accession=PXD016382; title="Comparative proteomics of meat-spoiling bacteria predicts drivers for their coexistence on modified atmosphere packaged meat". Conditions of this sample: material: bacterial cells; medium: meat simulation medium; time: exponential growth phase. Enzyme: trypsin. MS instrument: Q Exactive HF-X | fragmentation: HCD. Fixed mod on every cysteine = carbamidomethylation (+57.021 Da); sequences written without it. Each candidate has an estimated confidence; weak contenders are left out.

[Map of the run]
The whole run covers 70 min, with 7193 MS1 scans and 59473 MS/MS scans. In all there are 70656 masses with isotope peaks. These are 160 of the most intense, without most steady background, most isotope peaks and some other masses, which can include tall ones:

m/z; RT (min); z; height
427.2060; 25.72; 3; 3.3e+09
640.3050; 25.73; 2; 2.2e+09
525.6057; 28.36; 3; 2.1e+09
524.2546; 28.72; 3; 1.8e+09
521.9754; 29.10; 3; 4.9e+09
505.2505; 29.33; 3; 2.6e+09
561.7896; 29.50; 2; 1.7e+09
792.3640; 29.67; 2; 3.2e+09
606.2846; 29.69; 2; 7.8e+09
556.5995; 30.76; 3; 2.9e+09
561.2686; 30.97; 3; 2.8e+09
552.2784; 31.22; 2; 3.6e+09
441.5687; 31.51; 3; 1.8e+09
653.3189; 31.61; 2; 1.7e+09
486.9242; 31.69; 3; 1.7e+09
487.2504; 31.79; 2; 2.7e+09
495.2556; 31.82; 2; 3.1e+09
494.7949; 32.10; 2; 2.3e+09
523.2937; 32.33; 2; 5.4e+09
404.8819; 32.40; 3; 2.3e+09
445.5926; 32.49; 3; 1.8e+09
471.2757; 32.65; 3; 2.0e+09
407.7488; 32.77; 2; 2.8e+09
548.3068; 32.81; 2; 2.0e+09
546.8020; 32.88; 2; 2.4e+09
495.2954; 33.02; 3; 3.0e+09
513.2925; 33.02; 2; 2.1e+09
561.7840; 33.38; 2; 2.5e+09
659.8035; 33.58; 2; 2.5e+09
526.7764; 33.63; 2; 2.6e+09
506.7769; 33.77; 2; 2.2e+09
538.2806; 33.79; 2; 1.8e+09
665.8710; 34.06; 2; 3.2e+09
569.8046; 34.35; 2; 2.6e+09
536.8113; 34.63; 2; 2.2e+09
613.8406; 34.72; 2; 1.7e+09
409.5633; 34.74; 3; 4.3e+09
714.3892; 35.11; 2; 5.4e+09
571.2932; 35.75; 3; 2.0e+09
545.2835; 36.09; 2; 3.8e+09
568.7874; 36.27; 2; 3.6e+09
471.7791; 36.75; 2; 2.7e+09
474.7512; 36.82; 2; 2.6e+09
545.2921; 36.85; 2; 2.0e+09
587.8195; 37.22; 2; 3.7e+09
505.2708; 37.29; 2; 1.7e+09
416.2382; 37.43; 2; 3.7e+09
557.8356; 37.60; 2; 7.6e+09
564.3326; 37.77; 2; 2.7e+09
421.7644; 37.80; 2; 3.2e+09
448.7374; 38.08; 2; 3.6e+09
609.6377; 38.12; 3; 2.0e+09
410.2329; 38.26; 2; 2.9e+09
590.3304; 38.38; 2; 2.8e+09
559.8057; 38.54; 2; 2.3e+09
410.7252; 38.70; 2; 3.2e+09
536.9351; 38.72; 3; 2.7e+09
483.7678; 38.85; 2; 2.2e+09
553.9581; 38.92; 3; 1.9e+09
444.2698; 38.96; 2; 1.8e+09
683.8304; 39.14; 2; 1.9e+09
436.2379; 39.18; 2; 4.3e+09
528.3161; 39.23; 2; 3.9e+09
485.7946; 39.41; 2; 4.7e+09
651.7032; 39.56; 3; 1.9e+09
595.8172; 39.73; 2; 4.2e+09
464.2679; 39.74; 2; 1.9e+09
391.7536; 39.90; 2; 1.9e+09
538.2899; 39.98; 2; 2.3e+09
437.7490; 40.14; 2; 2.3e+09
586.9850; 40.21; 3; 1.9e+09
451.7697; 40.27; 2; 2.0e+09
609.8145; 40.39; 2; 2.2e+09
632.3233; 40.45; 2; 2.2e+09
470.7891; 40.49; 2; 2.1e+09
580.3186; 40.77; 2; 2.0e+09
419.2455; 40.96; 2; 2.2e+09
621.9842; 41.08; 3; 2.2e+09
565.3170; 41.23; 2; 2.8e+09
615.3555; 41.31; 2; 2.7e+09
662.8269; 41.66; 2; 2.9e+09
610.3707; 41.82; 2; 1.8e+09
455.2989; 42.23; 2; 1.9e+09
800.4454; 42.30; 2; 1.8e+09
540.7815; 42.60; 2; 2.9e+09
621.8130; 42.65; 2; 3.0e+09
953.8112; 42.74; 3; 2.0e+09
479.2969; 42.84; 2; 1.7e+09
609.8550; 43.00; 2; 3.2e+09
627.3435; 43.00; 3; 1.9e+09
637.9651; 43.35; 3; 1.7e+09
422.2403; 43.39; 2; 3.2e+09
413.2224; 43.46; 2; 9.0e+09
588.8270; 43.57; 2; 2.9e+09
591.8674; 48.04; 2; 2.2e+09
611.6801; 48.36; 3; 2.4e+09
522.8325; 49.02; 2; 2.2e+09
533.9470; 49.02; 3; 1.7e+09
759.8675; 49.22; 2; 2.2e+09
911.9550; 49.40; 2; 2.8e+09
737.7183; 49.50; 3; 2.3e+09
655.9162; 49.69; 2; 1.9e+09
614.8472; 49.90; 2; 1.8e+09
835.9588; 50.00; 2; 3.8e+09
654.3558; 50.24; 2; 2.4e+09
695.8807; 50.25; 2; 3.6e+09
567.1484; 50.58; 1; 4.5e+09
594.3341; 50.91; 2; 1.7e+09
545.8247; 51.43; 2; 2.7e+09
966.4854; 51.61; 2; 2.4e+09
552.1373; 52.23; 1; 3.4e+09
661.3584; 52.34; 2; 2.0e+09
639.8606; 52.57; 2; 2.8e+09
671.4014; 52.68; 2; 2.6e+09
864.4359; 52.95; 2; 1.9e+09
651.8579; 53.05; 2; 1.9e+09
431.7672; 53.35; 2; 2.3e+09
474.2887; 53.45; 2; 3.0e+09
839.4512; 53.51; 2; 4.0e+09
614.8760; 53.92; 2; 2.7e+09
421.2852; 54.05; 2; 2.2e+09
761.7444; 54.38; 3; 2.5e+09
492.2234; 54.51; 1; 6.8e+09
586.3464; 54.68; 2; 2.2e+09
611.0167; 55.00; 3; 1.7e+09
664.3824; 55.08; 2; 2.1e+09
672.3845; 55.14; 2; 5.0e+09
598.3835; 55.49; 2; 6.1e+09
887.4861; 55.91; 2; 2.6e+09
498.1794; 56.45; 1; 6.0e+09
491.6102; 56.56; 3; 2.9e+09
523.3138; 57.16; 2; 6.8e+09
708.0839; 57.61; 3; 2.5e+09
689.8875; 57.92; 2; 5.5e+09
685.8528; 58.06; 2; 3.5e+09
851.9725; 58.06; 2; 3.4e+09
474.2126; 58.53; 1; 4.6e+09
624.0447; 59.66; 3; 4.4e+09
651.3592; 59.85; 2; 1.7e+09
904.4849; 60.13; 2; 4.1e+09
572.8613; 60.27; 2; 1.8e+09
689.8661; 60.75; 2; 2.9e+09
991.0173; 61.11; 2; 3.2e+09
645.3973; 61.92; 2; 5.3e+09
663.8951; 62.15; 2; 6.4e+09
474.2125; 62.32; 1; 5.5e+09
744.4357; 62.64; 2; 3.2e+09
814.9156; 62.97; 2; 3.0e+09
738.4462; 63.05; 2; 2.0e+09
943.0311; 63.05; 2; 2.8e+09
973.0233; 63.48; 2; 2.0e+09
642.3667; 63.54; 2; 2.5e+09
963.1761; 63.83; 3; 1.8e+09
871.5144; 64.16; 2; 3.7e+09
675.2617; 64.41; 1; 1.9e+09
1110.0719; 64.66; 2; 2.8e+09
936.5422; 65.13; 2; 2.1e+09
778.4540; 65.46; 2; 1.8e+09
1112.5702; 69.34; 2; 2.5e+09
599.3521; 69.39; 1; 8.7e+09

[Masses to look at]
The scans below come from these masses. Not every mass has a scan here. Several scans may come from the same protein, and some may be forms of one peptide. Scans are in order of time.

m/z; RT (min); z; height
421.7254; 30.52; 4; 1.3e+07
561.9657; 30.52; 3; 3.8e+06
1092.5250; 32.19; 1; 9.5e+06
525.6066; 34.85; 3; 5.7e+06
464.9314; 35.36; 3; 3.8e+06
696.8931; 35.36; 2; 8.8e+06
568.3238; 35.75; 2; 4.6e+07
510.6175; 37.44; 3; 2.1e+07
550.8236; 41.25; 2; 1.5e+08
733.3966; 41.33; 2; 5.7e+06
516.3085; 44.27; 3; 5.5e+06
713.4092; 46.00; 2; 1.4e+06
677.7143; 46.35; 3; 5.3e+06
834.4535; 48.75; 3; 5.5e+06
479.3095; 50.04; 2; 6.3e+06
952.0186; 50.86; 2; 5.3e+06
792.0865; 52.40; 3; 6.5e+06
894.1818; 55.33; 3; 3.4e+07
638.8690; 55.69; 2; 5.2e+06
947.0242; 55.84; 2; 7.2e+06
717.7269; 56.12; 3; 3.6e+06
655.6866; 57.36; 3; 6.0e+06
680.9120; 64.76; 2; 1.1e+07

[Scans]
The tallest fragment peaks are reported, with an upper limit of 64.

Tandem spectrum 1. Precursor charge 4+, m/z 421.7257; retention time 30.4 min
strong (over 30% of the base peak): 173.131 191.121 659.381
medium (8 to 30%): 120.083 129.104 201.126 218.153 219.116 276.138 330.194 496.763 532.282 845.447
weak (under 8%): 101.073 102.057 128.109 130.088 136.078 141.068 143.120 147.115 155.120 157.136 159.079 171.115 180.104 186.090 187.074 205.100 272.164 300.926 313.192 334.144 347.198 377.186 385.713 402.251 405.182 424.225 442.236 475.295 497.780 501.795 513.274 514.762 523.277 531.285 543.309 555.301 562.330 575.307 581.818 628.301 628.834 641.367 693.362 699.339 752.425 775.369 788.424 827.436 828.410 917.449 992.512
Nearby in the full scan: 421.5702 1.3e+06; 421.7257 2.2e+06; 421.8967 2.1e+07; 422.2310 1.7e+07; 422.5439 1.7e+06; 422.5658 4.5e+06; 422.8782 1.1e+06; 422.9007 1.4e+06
Best candidate: IANEFDNKNHVQVR (high, 90%)
Labelled peaks: 120.083 is F immonium | 101.073 is Q immonium | 628.834 is y10++ | 102.057 is E immonium | 157.136 is a2 | 497.780 is y8++ | 752.425 is y6 | 555.301 is y9++ | 402.251 is y3 | 693.362 is y11++

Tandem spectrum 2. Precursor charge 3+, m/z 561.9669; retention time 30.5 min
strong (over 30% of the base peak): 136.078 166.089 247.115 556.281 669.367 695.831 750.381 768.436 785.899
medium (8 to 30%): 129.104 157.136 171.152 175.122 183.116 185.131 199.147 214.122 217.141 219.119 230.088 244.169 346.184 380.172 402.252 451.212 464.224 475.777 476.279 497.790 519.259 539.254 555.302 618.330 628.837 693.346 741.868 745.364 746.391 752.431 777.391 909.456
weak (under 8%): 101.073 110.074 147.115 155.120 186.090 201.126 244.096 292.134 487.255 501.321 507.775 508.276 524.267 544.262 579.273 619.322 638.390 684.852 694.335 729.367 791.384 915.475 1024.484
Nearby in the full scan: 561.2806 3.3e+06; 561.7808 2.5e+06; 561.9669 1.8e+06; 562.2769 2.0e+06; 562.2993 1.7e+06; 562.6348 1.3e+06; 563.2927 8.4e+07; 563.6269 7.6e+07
The same neutral mass as scan 1, in a different charge state and at about the same time. The peaks in common include scan 1's y3, y6, y8++, y9++ and y10++.
Best candidate: IANEFDNKNHVQVR (very high, 99%)
Labelled peaks: 750.381 is y12++ | 785.899 is y13++ | 157.136 is a2 | 628.837 is y10++ | 185.131 is b2 | 175.122 is y1 | 777.391 is y13-NH3++ | 741.868 is y12-NH3++ | 402.252 is y3 | 752.431 is y6 | 497.790 is y8++ | 555.302 is y9++ | 524.267 is y13+++ | 501.321 is y4 | 638.390 is y5 | 110.074 is H immonium | 101.073 is Q immonium | 684.852 is y11-NH3++
Further peaks fit a co-eluting peptide: VNYQVENTR [z=2] - 214.122 is b2 | 519.259 is y4 | 618.330 is y5 | 746.391 is y6 | 909.456 is y7

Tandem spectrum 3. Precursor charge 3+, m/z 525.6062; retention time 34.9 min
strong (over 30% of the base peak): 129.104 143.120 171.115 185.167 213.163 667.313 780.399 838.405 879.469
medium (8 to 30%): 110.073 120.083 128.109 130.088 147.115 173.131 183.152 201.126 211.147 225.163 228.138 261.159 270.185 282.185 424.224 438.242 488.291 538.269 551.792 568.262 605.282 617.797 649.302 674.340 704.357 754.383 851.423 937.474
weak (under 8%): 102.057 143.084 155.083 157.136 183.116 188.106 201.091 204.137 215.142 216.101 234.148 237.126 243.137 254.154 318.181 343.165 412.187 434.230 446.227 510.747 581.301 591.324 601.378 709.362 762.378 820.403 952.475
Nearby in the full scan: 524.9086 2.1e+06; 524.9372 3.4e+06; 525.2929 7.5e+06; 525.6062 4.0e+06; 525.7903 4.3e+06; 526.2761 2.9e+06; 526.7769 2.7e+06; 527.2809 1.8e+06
Best candidate: GGILVDEHYQTSQK (high, 90%)
Labelled peaks: 129.104 is y1-H2O | 617.797 is y10++ | 147.115 is y1 | 228.138 is b3 | 674.340 is y11++ | 568.262 is y9++ | 110.073 is H immonium | 754.383 is y6 | 130.088 is y1-NH3 | 446.227 is y7++ | 591.324 is y5 | 102.057 is E immonium | 510.747 is y8++
Further peaks fit a co-eluting peptide: AVVIENYGGK [z=2] - 171.115 is b2 | 204.137 is y2 | 261.159 is y3 | 270.185 is b3 | 424.224 is y4 | 538.269 is y5 | 667.313 is y6 | 780.399 is y7 | 879.469 is y8

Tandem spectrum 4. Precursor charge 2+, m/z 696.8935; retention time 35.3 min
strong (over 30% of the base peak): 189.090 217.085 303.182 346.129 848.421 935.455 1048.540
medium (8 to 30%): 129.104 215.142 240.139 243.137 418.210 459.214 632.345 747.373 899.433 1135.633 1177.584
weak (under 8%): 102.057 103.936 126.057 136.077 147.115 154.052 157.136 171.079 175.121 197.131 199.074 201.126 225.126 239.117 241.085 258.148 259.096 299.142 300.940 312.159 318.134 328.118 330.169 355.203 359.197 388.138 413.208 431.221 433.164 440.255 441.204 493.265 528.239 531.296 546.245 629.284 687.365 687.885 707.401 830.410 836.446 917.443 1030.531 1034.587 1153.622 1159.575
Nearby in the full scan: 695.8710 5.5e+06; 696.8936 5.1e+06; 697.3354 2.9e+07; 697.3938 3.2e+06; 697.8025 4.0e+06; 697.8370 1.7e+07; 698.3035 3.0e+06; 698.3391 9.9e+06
Best candidate: EKTVVETLSTTGK (high, 90%)
Labelled peaks: 240.139 is b2-H2O | 129.104 is y1-H2O | 1135.633 is y11 | 836.446 is y8 | 687.885 is prec-H2O++ | 1034.587 is y10 | 258.148 is b2 | 102.057 is a1 | 707.401 is y7 | 359.197 is b3 | 440.255 is b4-H2O | 493.265 is y5 | 147.115 is y1

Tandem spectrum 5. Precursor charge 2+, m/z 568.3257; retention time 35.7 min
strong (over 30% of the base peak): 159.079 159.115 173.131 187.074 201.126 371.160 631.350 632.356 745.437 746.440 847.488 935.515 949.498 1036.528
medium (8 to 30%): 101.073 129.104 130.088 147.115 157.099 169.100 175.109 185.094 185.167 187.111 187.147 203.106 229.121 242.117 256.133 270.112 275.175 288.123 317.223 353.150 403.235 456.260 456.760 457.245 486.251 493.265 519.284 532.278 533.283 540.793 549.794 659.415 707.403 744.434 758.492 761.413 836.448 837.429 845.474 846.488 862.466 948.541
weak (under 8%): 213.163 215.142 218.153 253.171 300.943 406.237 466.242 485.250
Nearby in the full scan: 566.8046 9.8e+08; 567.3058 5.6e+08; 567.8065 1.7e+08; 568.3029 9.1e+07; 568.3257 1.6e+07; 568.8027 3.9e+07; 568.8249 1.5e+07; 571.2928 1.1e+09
Relative to scan 4, this peptide measures about 257.14 Da lighter. Shared peaks include scan 4's y1, y5, y7 and y8.
Best candidate: TVVETLSTTGK (high, 90%)
Labelled peaks: 173.131 is a2 | 201.126 is b2 | 935.515 is y9 | 147.115 is y1 | 187.111 is y2-NH3 | 836.448 is y8 | 129.104 is y1-H2O | 707.403 is y7 | 130.088 is y1-NH3 | 493.265 is y5 | 406.237 is y4
Further peaks fit a co-eluting peptide: DATTIVEGAGAK [z=2] - 187.074 is b2 | 218.153 is y2 | 275.175 is y3 | 288.123 is b3 | 403.235 is y5 | 532.278 is y6 | 631.350 is y7 | 744.434 is y8

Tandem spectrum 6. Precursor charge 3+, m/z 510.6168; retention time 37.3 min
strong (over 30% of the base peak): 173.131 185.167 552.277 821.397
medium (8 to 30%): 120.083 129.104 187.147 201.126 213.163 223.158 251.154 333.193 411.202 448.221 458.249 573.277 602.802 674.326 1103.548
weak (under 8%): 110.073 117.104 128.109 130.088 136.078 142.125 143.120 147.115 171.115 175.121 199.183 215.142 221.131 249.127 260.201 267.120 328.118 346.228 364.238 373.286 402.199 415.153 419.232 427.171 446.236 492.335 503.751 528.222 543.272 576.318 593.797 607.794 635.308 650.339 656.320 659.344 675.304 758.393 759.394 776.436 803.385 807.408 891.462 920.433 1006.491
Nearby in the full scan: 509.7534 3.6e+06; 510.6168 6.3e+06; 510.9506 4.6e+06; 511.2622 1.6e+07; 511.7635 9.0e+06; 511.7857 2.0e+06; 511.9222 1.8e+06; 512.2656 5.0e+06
Best candidate: VILTPDDSIKN(+0.98)GTR (very high, 99%)
Labelled peaks: 552.277 is y10++ | 185.167 is a2 | 213.163 is b2 | 602.802 is y11++ | 333.193 is y3 | 448.221 is y4 | 1103.548 is y10 | 446.236 is y8++ | 576.318 is y5 | 659.344 is y12++ | 328.118 is PDD internal | 175.121 is y1 | 776.436 is y7 | 503.751 is y9++ | 650.339 is y12-H2O++ | 891.462 is y8 | 543.272 is y10-H2O++ | 1006.491 is y9 | 415.153 is PDDS internal | 593.797 is y11-H2O++

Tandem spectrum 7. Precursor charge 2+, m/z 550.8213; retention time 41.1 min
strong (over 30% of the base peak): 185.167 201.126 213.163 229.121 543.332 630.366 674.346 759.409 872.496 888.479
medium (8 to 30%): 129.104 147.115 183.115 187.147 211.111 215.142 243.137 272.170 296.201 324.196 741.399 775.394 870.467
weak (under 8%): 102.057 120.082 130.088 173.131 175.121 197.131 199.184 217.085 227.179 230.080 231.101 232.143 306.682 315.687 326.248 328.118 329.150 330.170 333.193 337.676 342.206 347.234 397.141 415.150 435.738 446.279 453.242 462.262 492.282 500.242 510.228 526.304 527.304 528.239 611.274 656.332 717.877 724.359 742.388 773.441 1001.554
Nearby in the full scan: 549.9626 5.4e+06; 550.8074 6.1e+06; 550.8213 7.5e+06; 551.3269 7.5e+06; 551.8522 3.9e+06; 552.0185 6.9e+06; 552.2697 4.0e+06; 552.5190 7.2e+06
Against scan 6, this peptide measures about 429.20 Da lighter. Recurring here: scan 6's b2. Shifted by that mass, divided by the ion's charge: scan 6's y5 to 147.115 (y1 here), y7 to 347.234 (y3 here), y8 to 462.262 (y4 here), y10 to 674.346 (y6 here), y10++ to 337.676 (y6++ here).
Best candidate: VILTPDDSIK (very high, 99%)
Labelled peaks: 185.167 is a2 | 674.346 is y6 | 888.479 is y8 | 213.163 is b2 | 775.394 is y7 | 129.104 is y1-H2O | 870.467 is y8-H2O | 147.115 is y1 | 337.676 is y6++ | 462.262 is y4 | 328.118 is PDD internal | 347.234 is y3 | 326.248 is b3 | 415.150 is PDDS internal | 130.088 is y1-NH3 | 656.332 is y6-H2O | 435.738 is y8-H2O++ | 528.239 is PDDSI internal | 492.282 is y9-H2O++
Further peaks fit a co-eluting peptide: EVIESPLTGR [z=2] - 175.121 is y1 | 229.121 is b2 | 232.143 is y2 | 333.193 is y3 | 342.206 is b3 | 446.279 is y4 | 543.332 is y5 | 630.366 is y6 | 759.409 is y7 | 872.496 is y8

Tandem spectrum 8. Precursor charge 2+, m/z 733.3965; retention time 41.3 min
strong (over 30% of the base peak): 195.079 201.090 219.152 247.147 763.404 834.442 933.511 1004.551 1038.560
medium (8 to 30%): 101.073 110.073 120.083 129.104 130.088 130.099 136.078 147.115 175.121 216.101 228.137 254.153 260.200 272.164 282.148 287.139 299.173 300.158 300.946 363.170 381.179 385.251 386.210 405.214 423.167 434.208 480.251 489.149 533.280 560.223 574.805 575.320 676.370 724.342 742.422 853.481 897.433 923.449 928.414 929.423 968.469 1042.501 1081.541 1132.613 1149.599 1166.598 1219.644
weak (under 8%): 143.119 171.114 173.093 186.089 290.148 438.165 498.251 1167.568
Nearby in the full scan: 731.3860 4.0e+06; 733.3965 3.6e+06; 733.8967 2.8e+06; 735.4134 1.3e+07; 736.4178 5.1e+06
Best candidate: VFSQAVASTGLTER (very high, 99%)
Labelled peaks: 834.442 is y8 | 933.511 is y9 | 1004.551 is y10 | 763.404 is y7 | 219.152 is a2 | 247.147 is b2 | 1219.644 is y12 | 120.083 is F immonium | 216.101 is SQ internal | 287.139 is y2-NH3 | 575.320 is y5 | 175.121 is y1 | 272.164 is TGL internal | 533.280 is b5 | 676.370 is y6 | 434.208 is FSQA internal | 101.073 is Q immonium | 1132.613 is y11 | 254.153 is TGL-H2O internal | 363.170 is FSQ internal | 386.210 is SQAV internal | 299.173 is QAV internal | 405.214 is y3 | 171.114 is AV internal | 143.119 is AV-CO internal

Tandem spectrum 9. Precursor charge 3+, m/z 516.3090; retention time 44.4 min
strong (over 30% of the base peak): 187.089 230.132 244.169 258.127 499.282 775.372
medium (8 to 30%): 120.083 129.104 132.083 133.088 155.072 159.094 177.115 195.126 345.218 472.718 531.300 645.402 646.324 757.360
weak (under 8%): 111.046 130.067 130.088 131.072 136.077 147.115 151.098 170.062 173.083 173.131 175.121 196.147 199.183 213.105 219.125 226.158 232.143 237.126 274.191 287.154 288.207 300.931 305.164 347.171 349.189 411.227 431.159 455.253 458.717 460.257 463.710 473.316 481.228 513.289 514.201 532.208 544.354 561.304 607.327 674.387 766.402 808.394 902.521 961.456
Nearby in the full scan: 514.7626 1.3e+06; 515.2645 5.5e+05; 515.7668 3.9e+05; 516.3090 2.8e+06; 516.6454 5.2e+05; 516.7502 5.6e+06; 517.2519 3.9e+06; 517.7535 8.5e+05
Best candidate: LKANFAGTVTALNVK (high, 90%)
Labelled peaks: 129.104 is y1-H2O | 120.083 is F immonium | 645.402 is y6 | 147.115 is y1 | 544.354 is y5 | 902.521 is b9 | 130.088 is y1-NH3 | 473.316 is y4
Further peaks fit a co-eluting peptide: AWEDWTPK [z=2] - 244.169 is y2 | 258.127 is b2 | 345.218 is y3 | 531.300 is y4 | 775.372 is y6 | 961.456 is y7

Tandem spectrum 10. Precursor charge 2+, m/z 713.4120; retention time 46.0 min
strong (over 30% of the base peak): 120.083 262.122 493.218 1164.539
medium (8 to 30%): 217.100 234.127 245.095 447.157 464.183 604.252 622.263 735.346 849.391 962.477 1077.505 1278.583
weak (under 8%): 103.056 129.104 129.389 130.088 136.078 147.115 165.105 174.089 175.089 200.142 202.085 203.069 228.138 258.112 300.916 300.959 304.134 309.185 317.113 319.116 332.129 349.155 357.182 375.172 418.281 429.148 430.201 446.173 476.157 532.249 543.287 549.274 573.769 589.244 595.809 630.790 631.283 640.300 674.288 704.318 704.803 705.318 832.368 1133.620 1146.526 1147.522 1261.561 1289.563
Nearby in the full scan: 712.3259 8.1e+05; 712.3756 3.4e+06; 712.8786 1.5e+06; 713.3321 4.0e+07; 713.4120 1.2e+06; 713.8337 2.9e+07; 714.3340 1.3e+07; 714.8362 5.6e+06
Best candidate: QELLVQTPEQLK (low, 60%); else something unlisted (low, 40%)
Labelled peaks: 147.115 is y1 | 129.104 is y1-H2O | 130.088 is y1-NH3 | 258.112 is b2

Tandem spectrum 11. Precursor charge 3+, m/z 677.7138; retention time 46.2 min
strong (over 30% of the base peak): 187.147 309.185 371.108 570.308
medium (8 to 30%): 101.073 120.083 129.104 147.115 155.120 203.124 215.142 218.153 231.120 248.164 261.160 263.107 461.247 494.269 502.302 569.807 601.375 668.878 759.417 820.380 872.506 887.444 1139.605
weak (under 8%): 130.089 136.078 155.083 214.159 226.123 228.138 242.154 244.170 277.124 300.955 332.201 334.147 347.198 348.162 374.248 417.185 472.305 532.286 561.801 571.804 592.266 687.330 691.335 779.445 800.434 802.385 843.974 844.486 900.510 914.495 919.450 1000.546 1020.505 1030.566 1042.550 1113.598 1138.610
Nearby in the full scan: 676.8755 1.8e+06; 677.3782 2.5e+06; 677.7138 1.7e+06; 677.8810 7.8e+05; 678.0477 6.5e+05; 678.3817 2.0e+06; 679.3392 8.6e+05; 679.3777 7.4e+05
Best candidate: KVMIETGIQSDNLVQINK isolated at M+1 (high, 90%)
Labelled peaks: 129.104 is y1-H2O | 261.160 is y2 | 601.375 is y5 | 147.115 is y1 | 759.417 is b7 | 101.073 is Q immonium | 502.302 is y4 | 872.506 is b8 | 1030.566 is y9 | 374.248 is y3 | 130.089 is y1-NH3 | 472.305 is b4 | 228.138 is b4-NH3++

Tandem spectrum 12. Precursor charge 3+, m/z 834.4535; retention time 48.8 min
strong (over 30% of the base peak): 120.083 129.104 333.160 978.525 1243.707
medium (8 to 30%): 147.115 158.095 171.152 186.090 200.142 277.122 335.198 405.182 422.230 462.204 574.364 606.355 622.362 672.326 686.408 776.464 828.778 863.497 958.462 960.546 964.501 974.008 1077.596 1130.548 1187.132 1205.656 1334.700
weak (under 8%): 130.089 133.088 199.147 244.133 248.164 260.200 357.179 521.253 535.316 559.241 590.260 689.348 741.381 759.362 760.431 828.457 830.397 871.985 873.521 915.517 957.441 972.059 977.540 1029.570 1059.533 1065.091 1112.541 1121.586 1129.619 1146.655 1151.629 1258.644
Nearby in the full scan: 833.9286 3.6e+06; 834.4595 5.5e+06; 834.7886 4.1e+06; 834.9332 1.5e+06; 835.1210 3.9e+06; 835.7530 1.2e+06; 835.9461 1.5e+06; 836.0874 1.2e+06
Best candidate: KDEADLSAQTAKPSVSLADLSNLK (very high, 99%)
Labelled peaks: 129.104 is y1-H2O | 1243.707 is y12 | 1130.548 is b11 | 828.778 is prec-NH3+++ | 622.362 is y12++ | 1187.132 is y23++ | 574.364 is y5 | 863.497 is y17-NH3++ | 960.546 is y9 | 147.115 is y1 | 672.326 is b6 | 686.408 is y13++ | 958.462 is b9 | 964.501 is b19++ | 1112.541 is b11-H2O | 559.241 is b5 | 828.457 is prec-H2O+++ | 915.517 is y18++ | 1258.644 is b12 | 760.431 is y7 | 972.059 is y19++ | 1065.091 is y21++ | 1129.619 is y22++ | 521.253 is b10-H2O++ | 830.397 is b8 | 244.133 is b2 | 1029.570 is y20++ | 759.362 is b7 | 130.089 is y1-NH3 | 260.200 is y2 | 1121.586 is b22++ | 1146.655 is y11 | 873.521 is y8

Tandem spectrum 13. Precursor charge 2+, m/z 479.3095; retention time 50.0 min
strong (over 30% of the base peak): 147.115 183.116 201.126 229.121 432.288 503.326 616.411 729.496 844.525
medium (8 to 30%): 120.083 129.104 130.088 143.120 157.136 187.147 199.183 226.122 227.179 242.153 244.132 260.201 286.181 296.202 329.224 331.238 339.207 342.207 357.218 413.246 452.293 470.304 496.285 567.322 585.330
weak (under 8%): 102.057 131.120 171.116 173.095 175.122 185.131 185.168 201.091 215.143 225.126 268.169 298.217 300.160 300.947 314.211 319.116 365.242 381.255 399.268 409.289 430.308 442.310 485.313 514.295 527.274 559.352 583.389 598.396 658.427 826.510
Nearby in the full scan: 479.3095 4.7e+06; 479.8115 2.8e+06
Best candidate: IDIIATAIK (high, 95%)
Labelled peaks: 229.121 is b2 | 616.411 is y6 | 844.525 is y8 | 729.496 is y7 | 503.326 is y5 | 201.126 is a2 | 432.288 is y4 | 147.115 is y1 | 342.207 is b3 | 199.183 is II-CO internal | 357.218 is IATA internal | 129.104 is y1-H2O | 260.201 is y2 | 331.238 is y3 | 470.304 is prec-H2O++ | 226.122 is ATA-H2O internal | 130.088 is y1-NH3 | 227.179 is II internal | 157.136 is IA-CO internal | 413.246 is DIIA internal | 244.132 is ATA internal | 286.181 is IAT internal | 185.131 is IA internal | 485.313 is y5-H2O | 173.095 is AT internal | 826.510 is y8-H2O | 314.211 is a3 | 399.268 is IIAT internal | 268.169 is IAT-H2O internal | 298.217 is IIA internal | 598.396 is y6-H2O

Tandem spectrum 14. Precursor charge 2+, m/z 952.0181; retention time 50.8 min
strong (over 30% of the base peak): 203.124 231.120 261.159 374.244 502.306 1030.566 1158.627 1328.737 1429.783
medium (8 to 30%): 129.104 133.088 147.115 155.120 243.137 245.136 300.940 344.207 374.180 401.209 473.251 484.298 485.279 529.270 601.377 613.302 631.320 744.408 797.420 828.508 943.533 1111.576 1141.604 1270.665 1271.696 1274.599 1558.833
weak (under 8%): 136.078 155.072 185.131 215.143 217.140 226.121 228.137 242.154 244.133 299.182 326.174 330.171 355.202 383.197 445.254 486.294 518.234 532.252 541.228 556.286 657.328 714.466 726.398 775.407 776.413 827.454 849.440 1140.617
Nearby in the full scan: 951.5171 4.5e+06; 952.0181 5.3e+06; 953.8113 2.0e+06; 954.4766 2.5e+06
Best candidate: VMIETGIQSDNLVQINK isolated at M+1 (very high, 99%)
Labelled peaks: 231.120 is b2 | 502.306 is y4 | 261.159 is y2 | 1030.566 is y9 | 1158.627 is y10 | 203.124 is a2 | 1328.737 is y12 | 374.244 is y3 | 1429.783 is y13 | 1141.604 is y10-NH3 | 344.207 is b3 | 601.377 is y5 | 631.320 is b6 | 485.279 is y4-NH3 | 243.137 is IE internal | 129.104 is y1-H2O | 473.251 is b4 | 828.508 is y7 | 1558.833 is y14 | 147.115 is y1 | 943.533 is y8 | 484.298 is y4-H2O | 374.180 is MIE internal | 401.209 is IETG internal | 744.408 is b7 | 245.136 is MI internal | 217.140 is MI-CO internal | 244.133 is y2-NH3 | 726.398 is b7-H2O | 556.286 is b5-H2O | 445.254 is a4 | 1140.617 is y10-H2O | 714.466 is y6 | 242.154 is IQ internal | 228.137 is NL internal | 215.143 is IE-CO internal | 827.454 is y15-H2O++

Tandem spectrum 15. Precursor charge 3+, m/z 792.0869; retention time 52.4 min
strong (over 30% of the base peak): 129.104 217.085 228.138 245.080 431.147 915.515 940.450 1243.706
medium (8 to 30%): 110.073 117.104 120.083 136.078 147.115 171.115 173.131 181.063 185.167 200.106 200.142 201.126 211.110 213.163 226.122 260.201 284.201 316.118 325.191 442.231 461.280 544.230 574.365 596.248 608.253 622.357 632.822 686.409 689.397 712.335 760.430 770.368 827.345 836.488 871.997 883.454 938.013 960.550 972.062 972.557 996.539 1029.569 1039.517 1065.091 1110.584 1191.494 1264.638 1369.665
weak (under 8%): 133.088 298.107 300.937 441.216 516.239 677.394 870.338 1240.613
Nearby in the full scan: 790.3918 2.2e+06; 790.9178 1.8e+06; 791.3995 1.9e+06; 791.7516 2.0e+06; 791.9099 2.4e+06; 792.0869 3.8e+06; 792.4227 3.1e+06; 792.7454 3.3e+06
Best candidate: DEADLSAQTAKPSVSLADLSNLK isolated at M+1 (very high, 99%)
Labelled peaks: 245.080 is b2 | 217.085 is a2 | 129.104 is y1-H2O | 1243.706 is y12 | 431.147 is b4 | 915.515 is y18++ | 228.138 is NL internal | 316.118 is b3 | 760.430 is y7 | 1065.091 is y21++ | 1029.569 is y20++ | 960.550 is y9 | 972.557 is y19++ iso1 | 871.997 is y17++ | 201.126 is LS internal | 574.365 is y5 | 200.106 is AQ internal | 972.062 is y19++ | 689.397 is y6 | 544.230 is b5 | 147.115 is y1 | 461.280 is y4 | 200.142 is AK internal | 686.409 is y13++ | 622.357 is y12++ | 173.131 is LS-CO internal | 260.201 is y2 | 516.239 is a5 | 298.107 is b3-H2O | 677.394 is y13-H2O++

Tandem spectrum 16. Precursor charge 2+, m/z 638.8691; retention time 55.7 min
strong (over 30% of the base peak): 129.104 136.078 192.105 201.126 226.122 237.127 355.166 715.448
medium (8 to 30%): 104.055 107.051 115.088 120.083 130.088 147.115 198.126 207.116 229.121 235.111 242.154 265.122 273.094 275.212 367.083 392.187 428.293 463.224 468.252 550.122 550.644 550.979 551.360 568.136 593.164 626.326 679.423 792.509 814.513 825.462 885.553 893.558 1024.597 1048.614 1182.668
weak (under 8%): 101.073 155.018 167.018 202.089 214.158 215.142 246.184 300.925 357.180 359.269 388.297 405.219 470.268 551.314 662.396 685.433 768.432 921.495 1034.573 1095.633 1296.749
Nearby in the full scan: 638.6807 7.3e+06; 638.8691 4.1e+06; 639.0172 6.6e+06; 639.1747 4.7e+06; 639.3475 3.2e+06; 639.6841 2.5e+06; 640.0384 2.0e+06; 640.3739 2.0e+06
Best candidate: DIYAVGDAILVK (very high, 99%)
Labelled peaks: 136.078 is Y immonium | 201.126 is a2 | 129.104 is y1-H2O | 715.448 is y7 | 229.121 is b2 | 814.513 is y8 | 392.187 is b3 | 147.115 is y1 | 885.553 is y9 | 463.224 is b4 | 1048.614 is y10 | 130.088 is y1-NH3 | 359.269 is y3 | 246.184 is y2 | 357.180 is GDAI internal

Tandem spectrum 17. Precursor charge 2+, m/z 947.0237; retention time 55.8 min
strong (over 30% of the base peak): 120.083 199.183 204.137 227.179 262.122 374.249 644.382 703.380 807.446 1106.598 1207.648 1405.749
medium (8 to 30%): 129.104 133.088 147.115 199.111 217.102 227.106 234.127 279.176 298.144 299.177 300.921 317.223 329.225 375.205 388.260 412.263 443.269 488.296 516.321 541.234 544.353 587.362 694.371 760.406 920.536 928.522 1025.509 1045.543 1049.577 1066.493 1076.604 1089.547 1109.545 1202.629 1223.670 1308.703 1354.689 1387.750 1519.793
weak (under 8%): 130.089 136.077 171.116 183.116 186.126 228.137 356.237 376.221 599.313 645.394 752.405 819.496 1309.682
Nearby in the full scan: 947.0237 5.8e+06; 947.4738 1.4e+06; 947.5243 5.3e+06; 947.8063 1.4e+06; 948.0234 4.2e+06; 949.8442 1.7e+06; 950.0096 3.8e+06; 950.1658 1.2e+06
Best candidate: LLFNPTTGELYGAQAIGK (very high, 99%)
Labelled peaks: 1405.749 is y14 | 227.179 is b2 | 703.380 is y14++ | 199.183 is a2 | 204.137 is y2 | 1106.598 is y11 | 120.083 is F immonium | 262.122 is FN internal | 644.382 is y7 | 807.446 is y8 | 374.249 is b3 | 1207.648 is y12 | 920.536 is y9 | 488.296 is b4 | 388.260 is y4 | 129.104 is y1-H2O | 234.127 is FN-CO internal | 317.223 is y3 | 1308.703 is y13 | 147.115 is y1 | 199.111 is PT internal | 516.321 is y5 | 1519.793 is y15 | 375.205 is LFN internal | 1049.577 is y10 | 694.371 is y14-H2O++ | 587.362 is y6 | 760.406 is y15++ | 1387.750 is y14-H2O | 356.237 is b3-H2O | 599.313 is PTTGEL internal | 136.077 is Y immonium | 171.116 is IG internal | 130.089 is y1-NH3 | 186.126 is y2-H2O

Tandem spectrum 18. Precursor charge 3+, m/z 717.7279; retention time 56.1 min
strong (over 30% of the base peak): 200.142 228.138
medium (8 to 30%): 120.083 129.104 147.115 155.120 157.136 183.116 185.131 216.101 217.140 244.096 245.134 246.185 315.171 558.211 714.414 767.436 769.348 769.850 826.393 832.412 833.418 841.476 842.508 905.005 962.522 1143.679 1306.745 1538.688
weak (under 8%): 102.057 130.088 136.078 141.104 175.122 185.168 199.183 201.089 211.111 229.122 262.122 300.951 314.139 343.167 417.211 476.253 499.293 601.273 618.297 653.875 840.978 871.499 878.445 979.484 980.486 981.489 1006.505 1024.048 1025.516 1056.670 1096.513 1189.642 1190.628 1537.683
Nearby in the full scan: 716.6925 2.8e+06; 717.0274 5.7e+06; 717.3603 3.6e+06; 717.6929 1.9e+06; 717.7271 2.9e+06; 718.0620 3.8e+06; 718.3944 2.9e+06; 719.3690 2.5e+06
Best candidate: NLDGAFNLYSTIKPEEIVK (very high, 99%)
Labelled peaks: 200.142 is a2 | 228.138 is b2 | 120.083 is F immonium | 714.414 is y6 | 315.171 is a3 | 962.522 is y17++ | 1143.679 is y10 | 129.104 is y1-H2O | 147.115 is y1 | 905.005 is y16++ | 1306.745 is y11 | 842.508 is y7 | 246.185 is y2 | 244.096 is DGA internal | 841.476 is y14++ iso1 | 767.436 is y13++ | 840.978 is y14++ | 618.297 is b6 | 211.111 is b2-NH3 | 136.078 is Y immonium | 262.122 is FN internal | 130.088 is y1-NH3 | 343.167 is b3 | 653.875 is y11++ | 102.057 is E immonium | 601.273 is b6-NH3 | 229.122 is LD internal

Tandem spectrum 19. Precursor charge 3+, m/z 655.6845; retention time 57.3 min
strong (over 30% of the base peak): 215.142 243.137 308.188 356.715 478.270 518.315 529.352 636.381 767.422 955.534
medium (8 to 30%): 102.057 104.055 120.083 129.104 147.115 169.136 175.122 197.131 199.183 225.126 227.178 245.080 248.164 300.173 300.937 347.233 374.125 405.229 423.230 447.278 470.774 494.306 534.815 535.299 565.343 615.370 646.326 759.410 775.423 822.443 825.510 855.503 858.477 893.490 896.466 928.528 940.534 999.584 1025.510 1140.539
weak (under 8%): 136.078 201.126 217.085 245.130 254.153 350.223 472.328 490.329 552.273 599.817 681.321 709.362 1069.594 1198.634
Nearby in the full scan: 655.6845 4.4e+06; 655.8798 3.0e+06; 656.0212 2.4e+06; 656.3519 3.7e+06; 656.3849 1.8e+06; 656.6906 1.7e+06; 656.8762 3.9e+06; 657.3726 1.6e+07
Best candidate: APHVLPPIDEEMAAFVTK (very high, 99%)
Labelled peaks: 518.315 is b5 | 636.381 is y6 | 356.715 is b7++ | 308.188 is b6++ | 767.422 is y7 | 615.370 is b6 | 565.343 is y5 | 248.164 is y2 | 1140.539 is y10 | 423.230 is PPID internal | 896.466 is y8 | 102.057 is E immonium | 494.306 is y4 | 120.083 is F immonium | 825.510 is b8 | 147.115 is y1 | 347.233 is y3 | 535.299 is b10++ | 104.055 is M immonium | 470.774 is b9++ | 405.229 is b4 | 940.534 is b9 | 374.125 is DEE internal | 447.278 is PHVL internal | 1025.510 is y9 | 129.104 is y1-H2O | 681.321 is PPIDEE internal | 1198.634 is b11 | 599.817 is b11++ | 552.273 is PPIDE internal | 350.223 is HVL internal
Further peaks fit a co-eluting peptide: ELLPVIDNLER [z=2] - 175.122 is y1 | 243.137 is b2 | 646.326 is y5 | 759.410 is y6 | 858.477 is y7 | 955.534 is y8

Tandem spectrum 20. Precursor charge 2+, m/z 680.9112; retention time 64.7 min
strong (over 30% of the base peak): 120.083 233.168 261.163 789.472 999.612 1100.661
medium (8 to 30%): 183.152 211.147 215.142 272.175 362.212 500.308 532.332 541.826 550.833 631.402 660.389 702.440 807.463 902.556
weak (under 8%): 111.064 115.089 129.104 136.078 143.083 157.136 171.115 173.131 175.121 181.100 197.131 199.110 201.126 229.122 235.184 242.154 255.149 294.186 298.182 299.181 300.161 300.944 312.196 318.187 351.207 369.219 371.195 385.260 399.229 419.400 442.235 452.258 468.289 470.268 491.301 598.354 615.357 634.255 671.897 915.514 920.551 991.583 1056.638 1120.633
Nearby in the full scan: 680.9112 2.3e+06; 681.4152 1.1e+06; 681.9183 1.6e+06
Best candidate: FITPLSAVFLPR (very high, 99%)
Labelled peaks: 999.612 is y9 | 233.168 is a2 | 261.163 is b2 | 789.472 is y7 | 1100.661 is y10 | 120.083 is F immonium | 500.308 is y9++ | 183.152 is PL-CO internal | 532.332 is y4 | 902.556 is y8 | 550.833 is y10++ | 702.440 is y6 | 362.212 is b3 | 631.402 is y5 | 211.147 is PL internal | 272.175 is y2 | 541.826 is y10-H2O++ | 215.142 is IT internal | 171.115 is AV internal | 201.126 is LS internal | 385.260 is y3 | 199.110 is TP internal | 312.196 is ITP internal | 298.182 is PLS internal | 491.301 is y9-H2O++ | 369.219 is PLSA internal | 318.187 is AVF internal | 197.131 is IT-H2O internal | 173.131 is LS-CO internal | 175.121 is y1 | 255.149 is y2-NH3 | 181.100 is TP-H2O internal | 294.186 is ITP-H2O internal | 399.229 is TPLS internal | 615.357 is PLSAVF internal | 468.289 is PLSAV internal

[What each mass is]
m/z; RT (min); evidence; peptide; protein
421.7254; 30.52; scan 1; IANEFDNKNHVQVR; Flippase (A0AAW8R9E4)
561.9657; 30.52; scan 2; IANEFDNKNHVQVR; Flippase (A0AAW8R9E4)
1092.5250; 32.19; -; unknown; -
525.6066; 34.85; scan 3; GGILVDEHYQTSQK; CoA-disulfide reductase (A0A7Z8CZW8)
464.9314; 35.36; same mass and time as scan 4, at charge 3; EKTVVETLSTTGK; RND transporter (A0A5F0MF32)
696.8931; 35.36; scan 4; EKTVVETLSTTGK; RND transporter (A0A5F0MF32)
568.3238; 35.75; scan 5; TVVETLSTTGK; RND transporter (A0A5F0MF32)
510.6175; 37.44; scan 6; VILTPDDSIKN(+0.98)GTR; RND transporter (A0A5F0MF32)
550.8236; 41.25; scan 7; VILTPDDSIK; RND transporter (A0A5F0MF32)
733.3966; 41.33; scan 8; VFSQAVASTGLTER; CoA-disulfide reductase (A0A7Z8CZW8)
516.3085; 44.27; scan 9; LKANFAGTVTALNVK; RND transporter (A0A5F0MF32)
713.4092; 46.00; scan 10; QELLVQTPEQLK (uncertain); CoA-disulfide reductase (A0A7Z8CZW8), if the peptide is right
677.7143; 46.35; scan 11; KVMIETGIQSDNLVQINK isolated at M+1; RND transporter (A0A5F0MF32)
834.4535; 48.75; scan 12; KDEADLSAQTAKPSVSLADLSNLK; RND transporter (A0A5F0MF32)
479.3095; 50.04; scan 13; IDIIATAIK; CoA-disulfide reductase (A0A7Z8CZW8)
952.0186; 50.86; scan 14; VMIETGIQSDNLVQINK isolated at M+1; RND transporter (A0A5F0MF32)
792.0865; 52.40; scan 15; DEADLSAQTAKPSVSLADLSNLK isolated at M+1; RND transporter (A0A5F0MF32)
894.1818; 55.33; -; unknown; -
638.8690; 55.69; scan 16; DIYAVGDAILVK; CoA-disulfide reductase (A0A7Z8CZW8)
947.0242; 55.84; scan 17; LLFNPTTGELYGAQAIGK; CoA-disulfide reductase (A0A7Z8CZW8)
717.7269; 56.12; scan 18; NLDGAFNLYSTIKPEEIVK; CoA-disulfide reductase (A0A7Z8CZW8)
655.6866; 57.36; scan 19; APHVLPPIDEEMAAFVTK; CoA-disulfide reductase (A0A7Z8CZW8)
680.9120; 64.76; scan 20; FITPLSAVFLPR; Flippase (A0AAW8R9E4)

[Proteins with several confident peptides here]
- Scans 1, 2 and 20: 2 peptides of Flippase (MX635_07905, A0AAW8R9E4). These scans cover residues 254-279 of its 475 residues.
- Scans 3, 8, 13, 16, 17, 18 and 19: 7 peptides of CoA-disulfide reductase (CKN69_03535, A0A7Z8CZW8). These scans cover residues 181-198, 260-285, 330-343, 376-393, 400-408 and 531-549 of its 549 residues. Scan 10 may belong here too.
- Scans 4, 5, 6, 7, 9, 11, 12, 14 and 15: 9 peptides of RND transporter (CKN69_05950, A0A5F0MF32). These scans cover residues 42-54, 95-133, 244-261 and 269-282 of its 286 residues.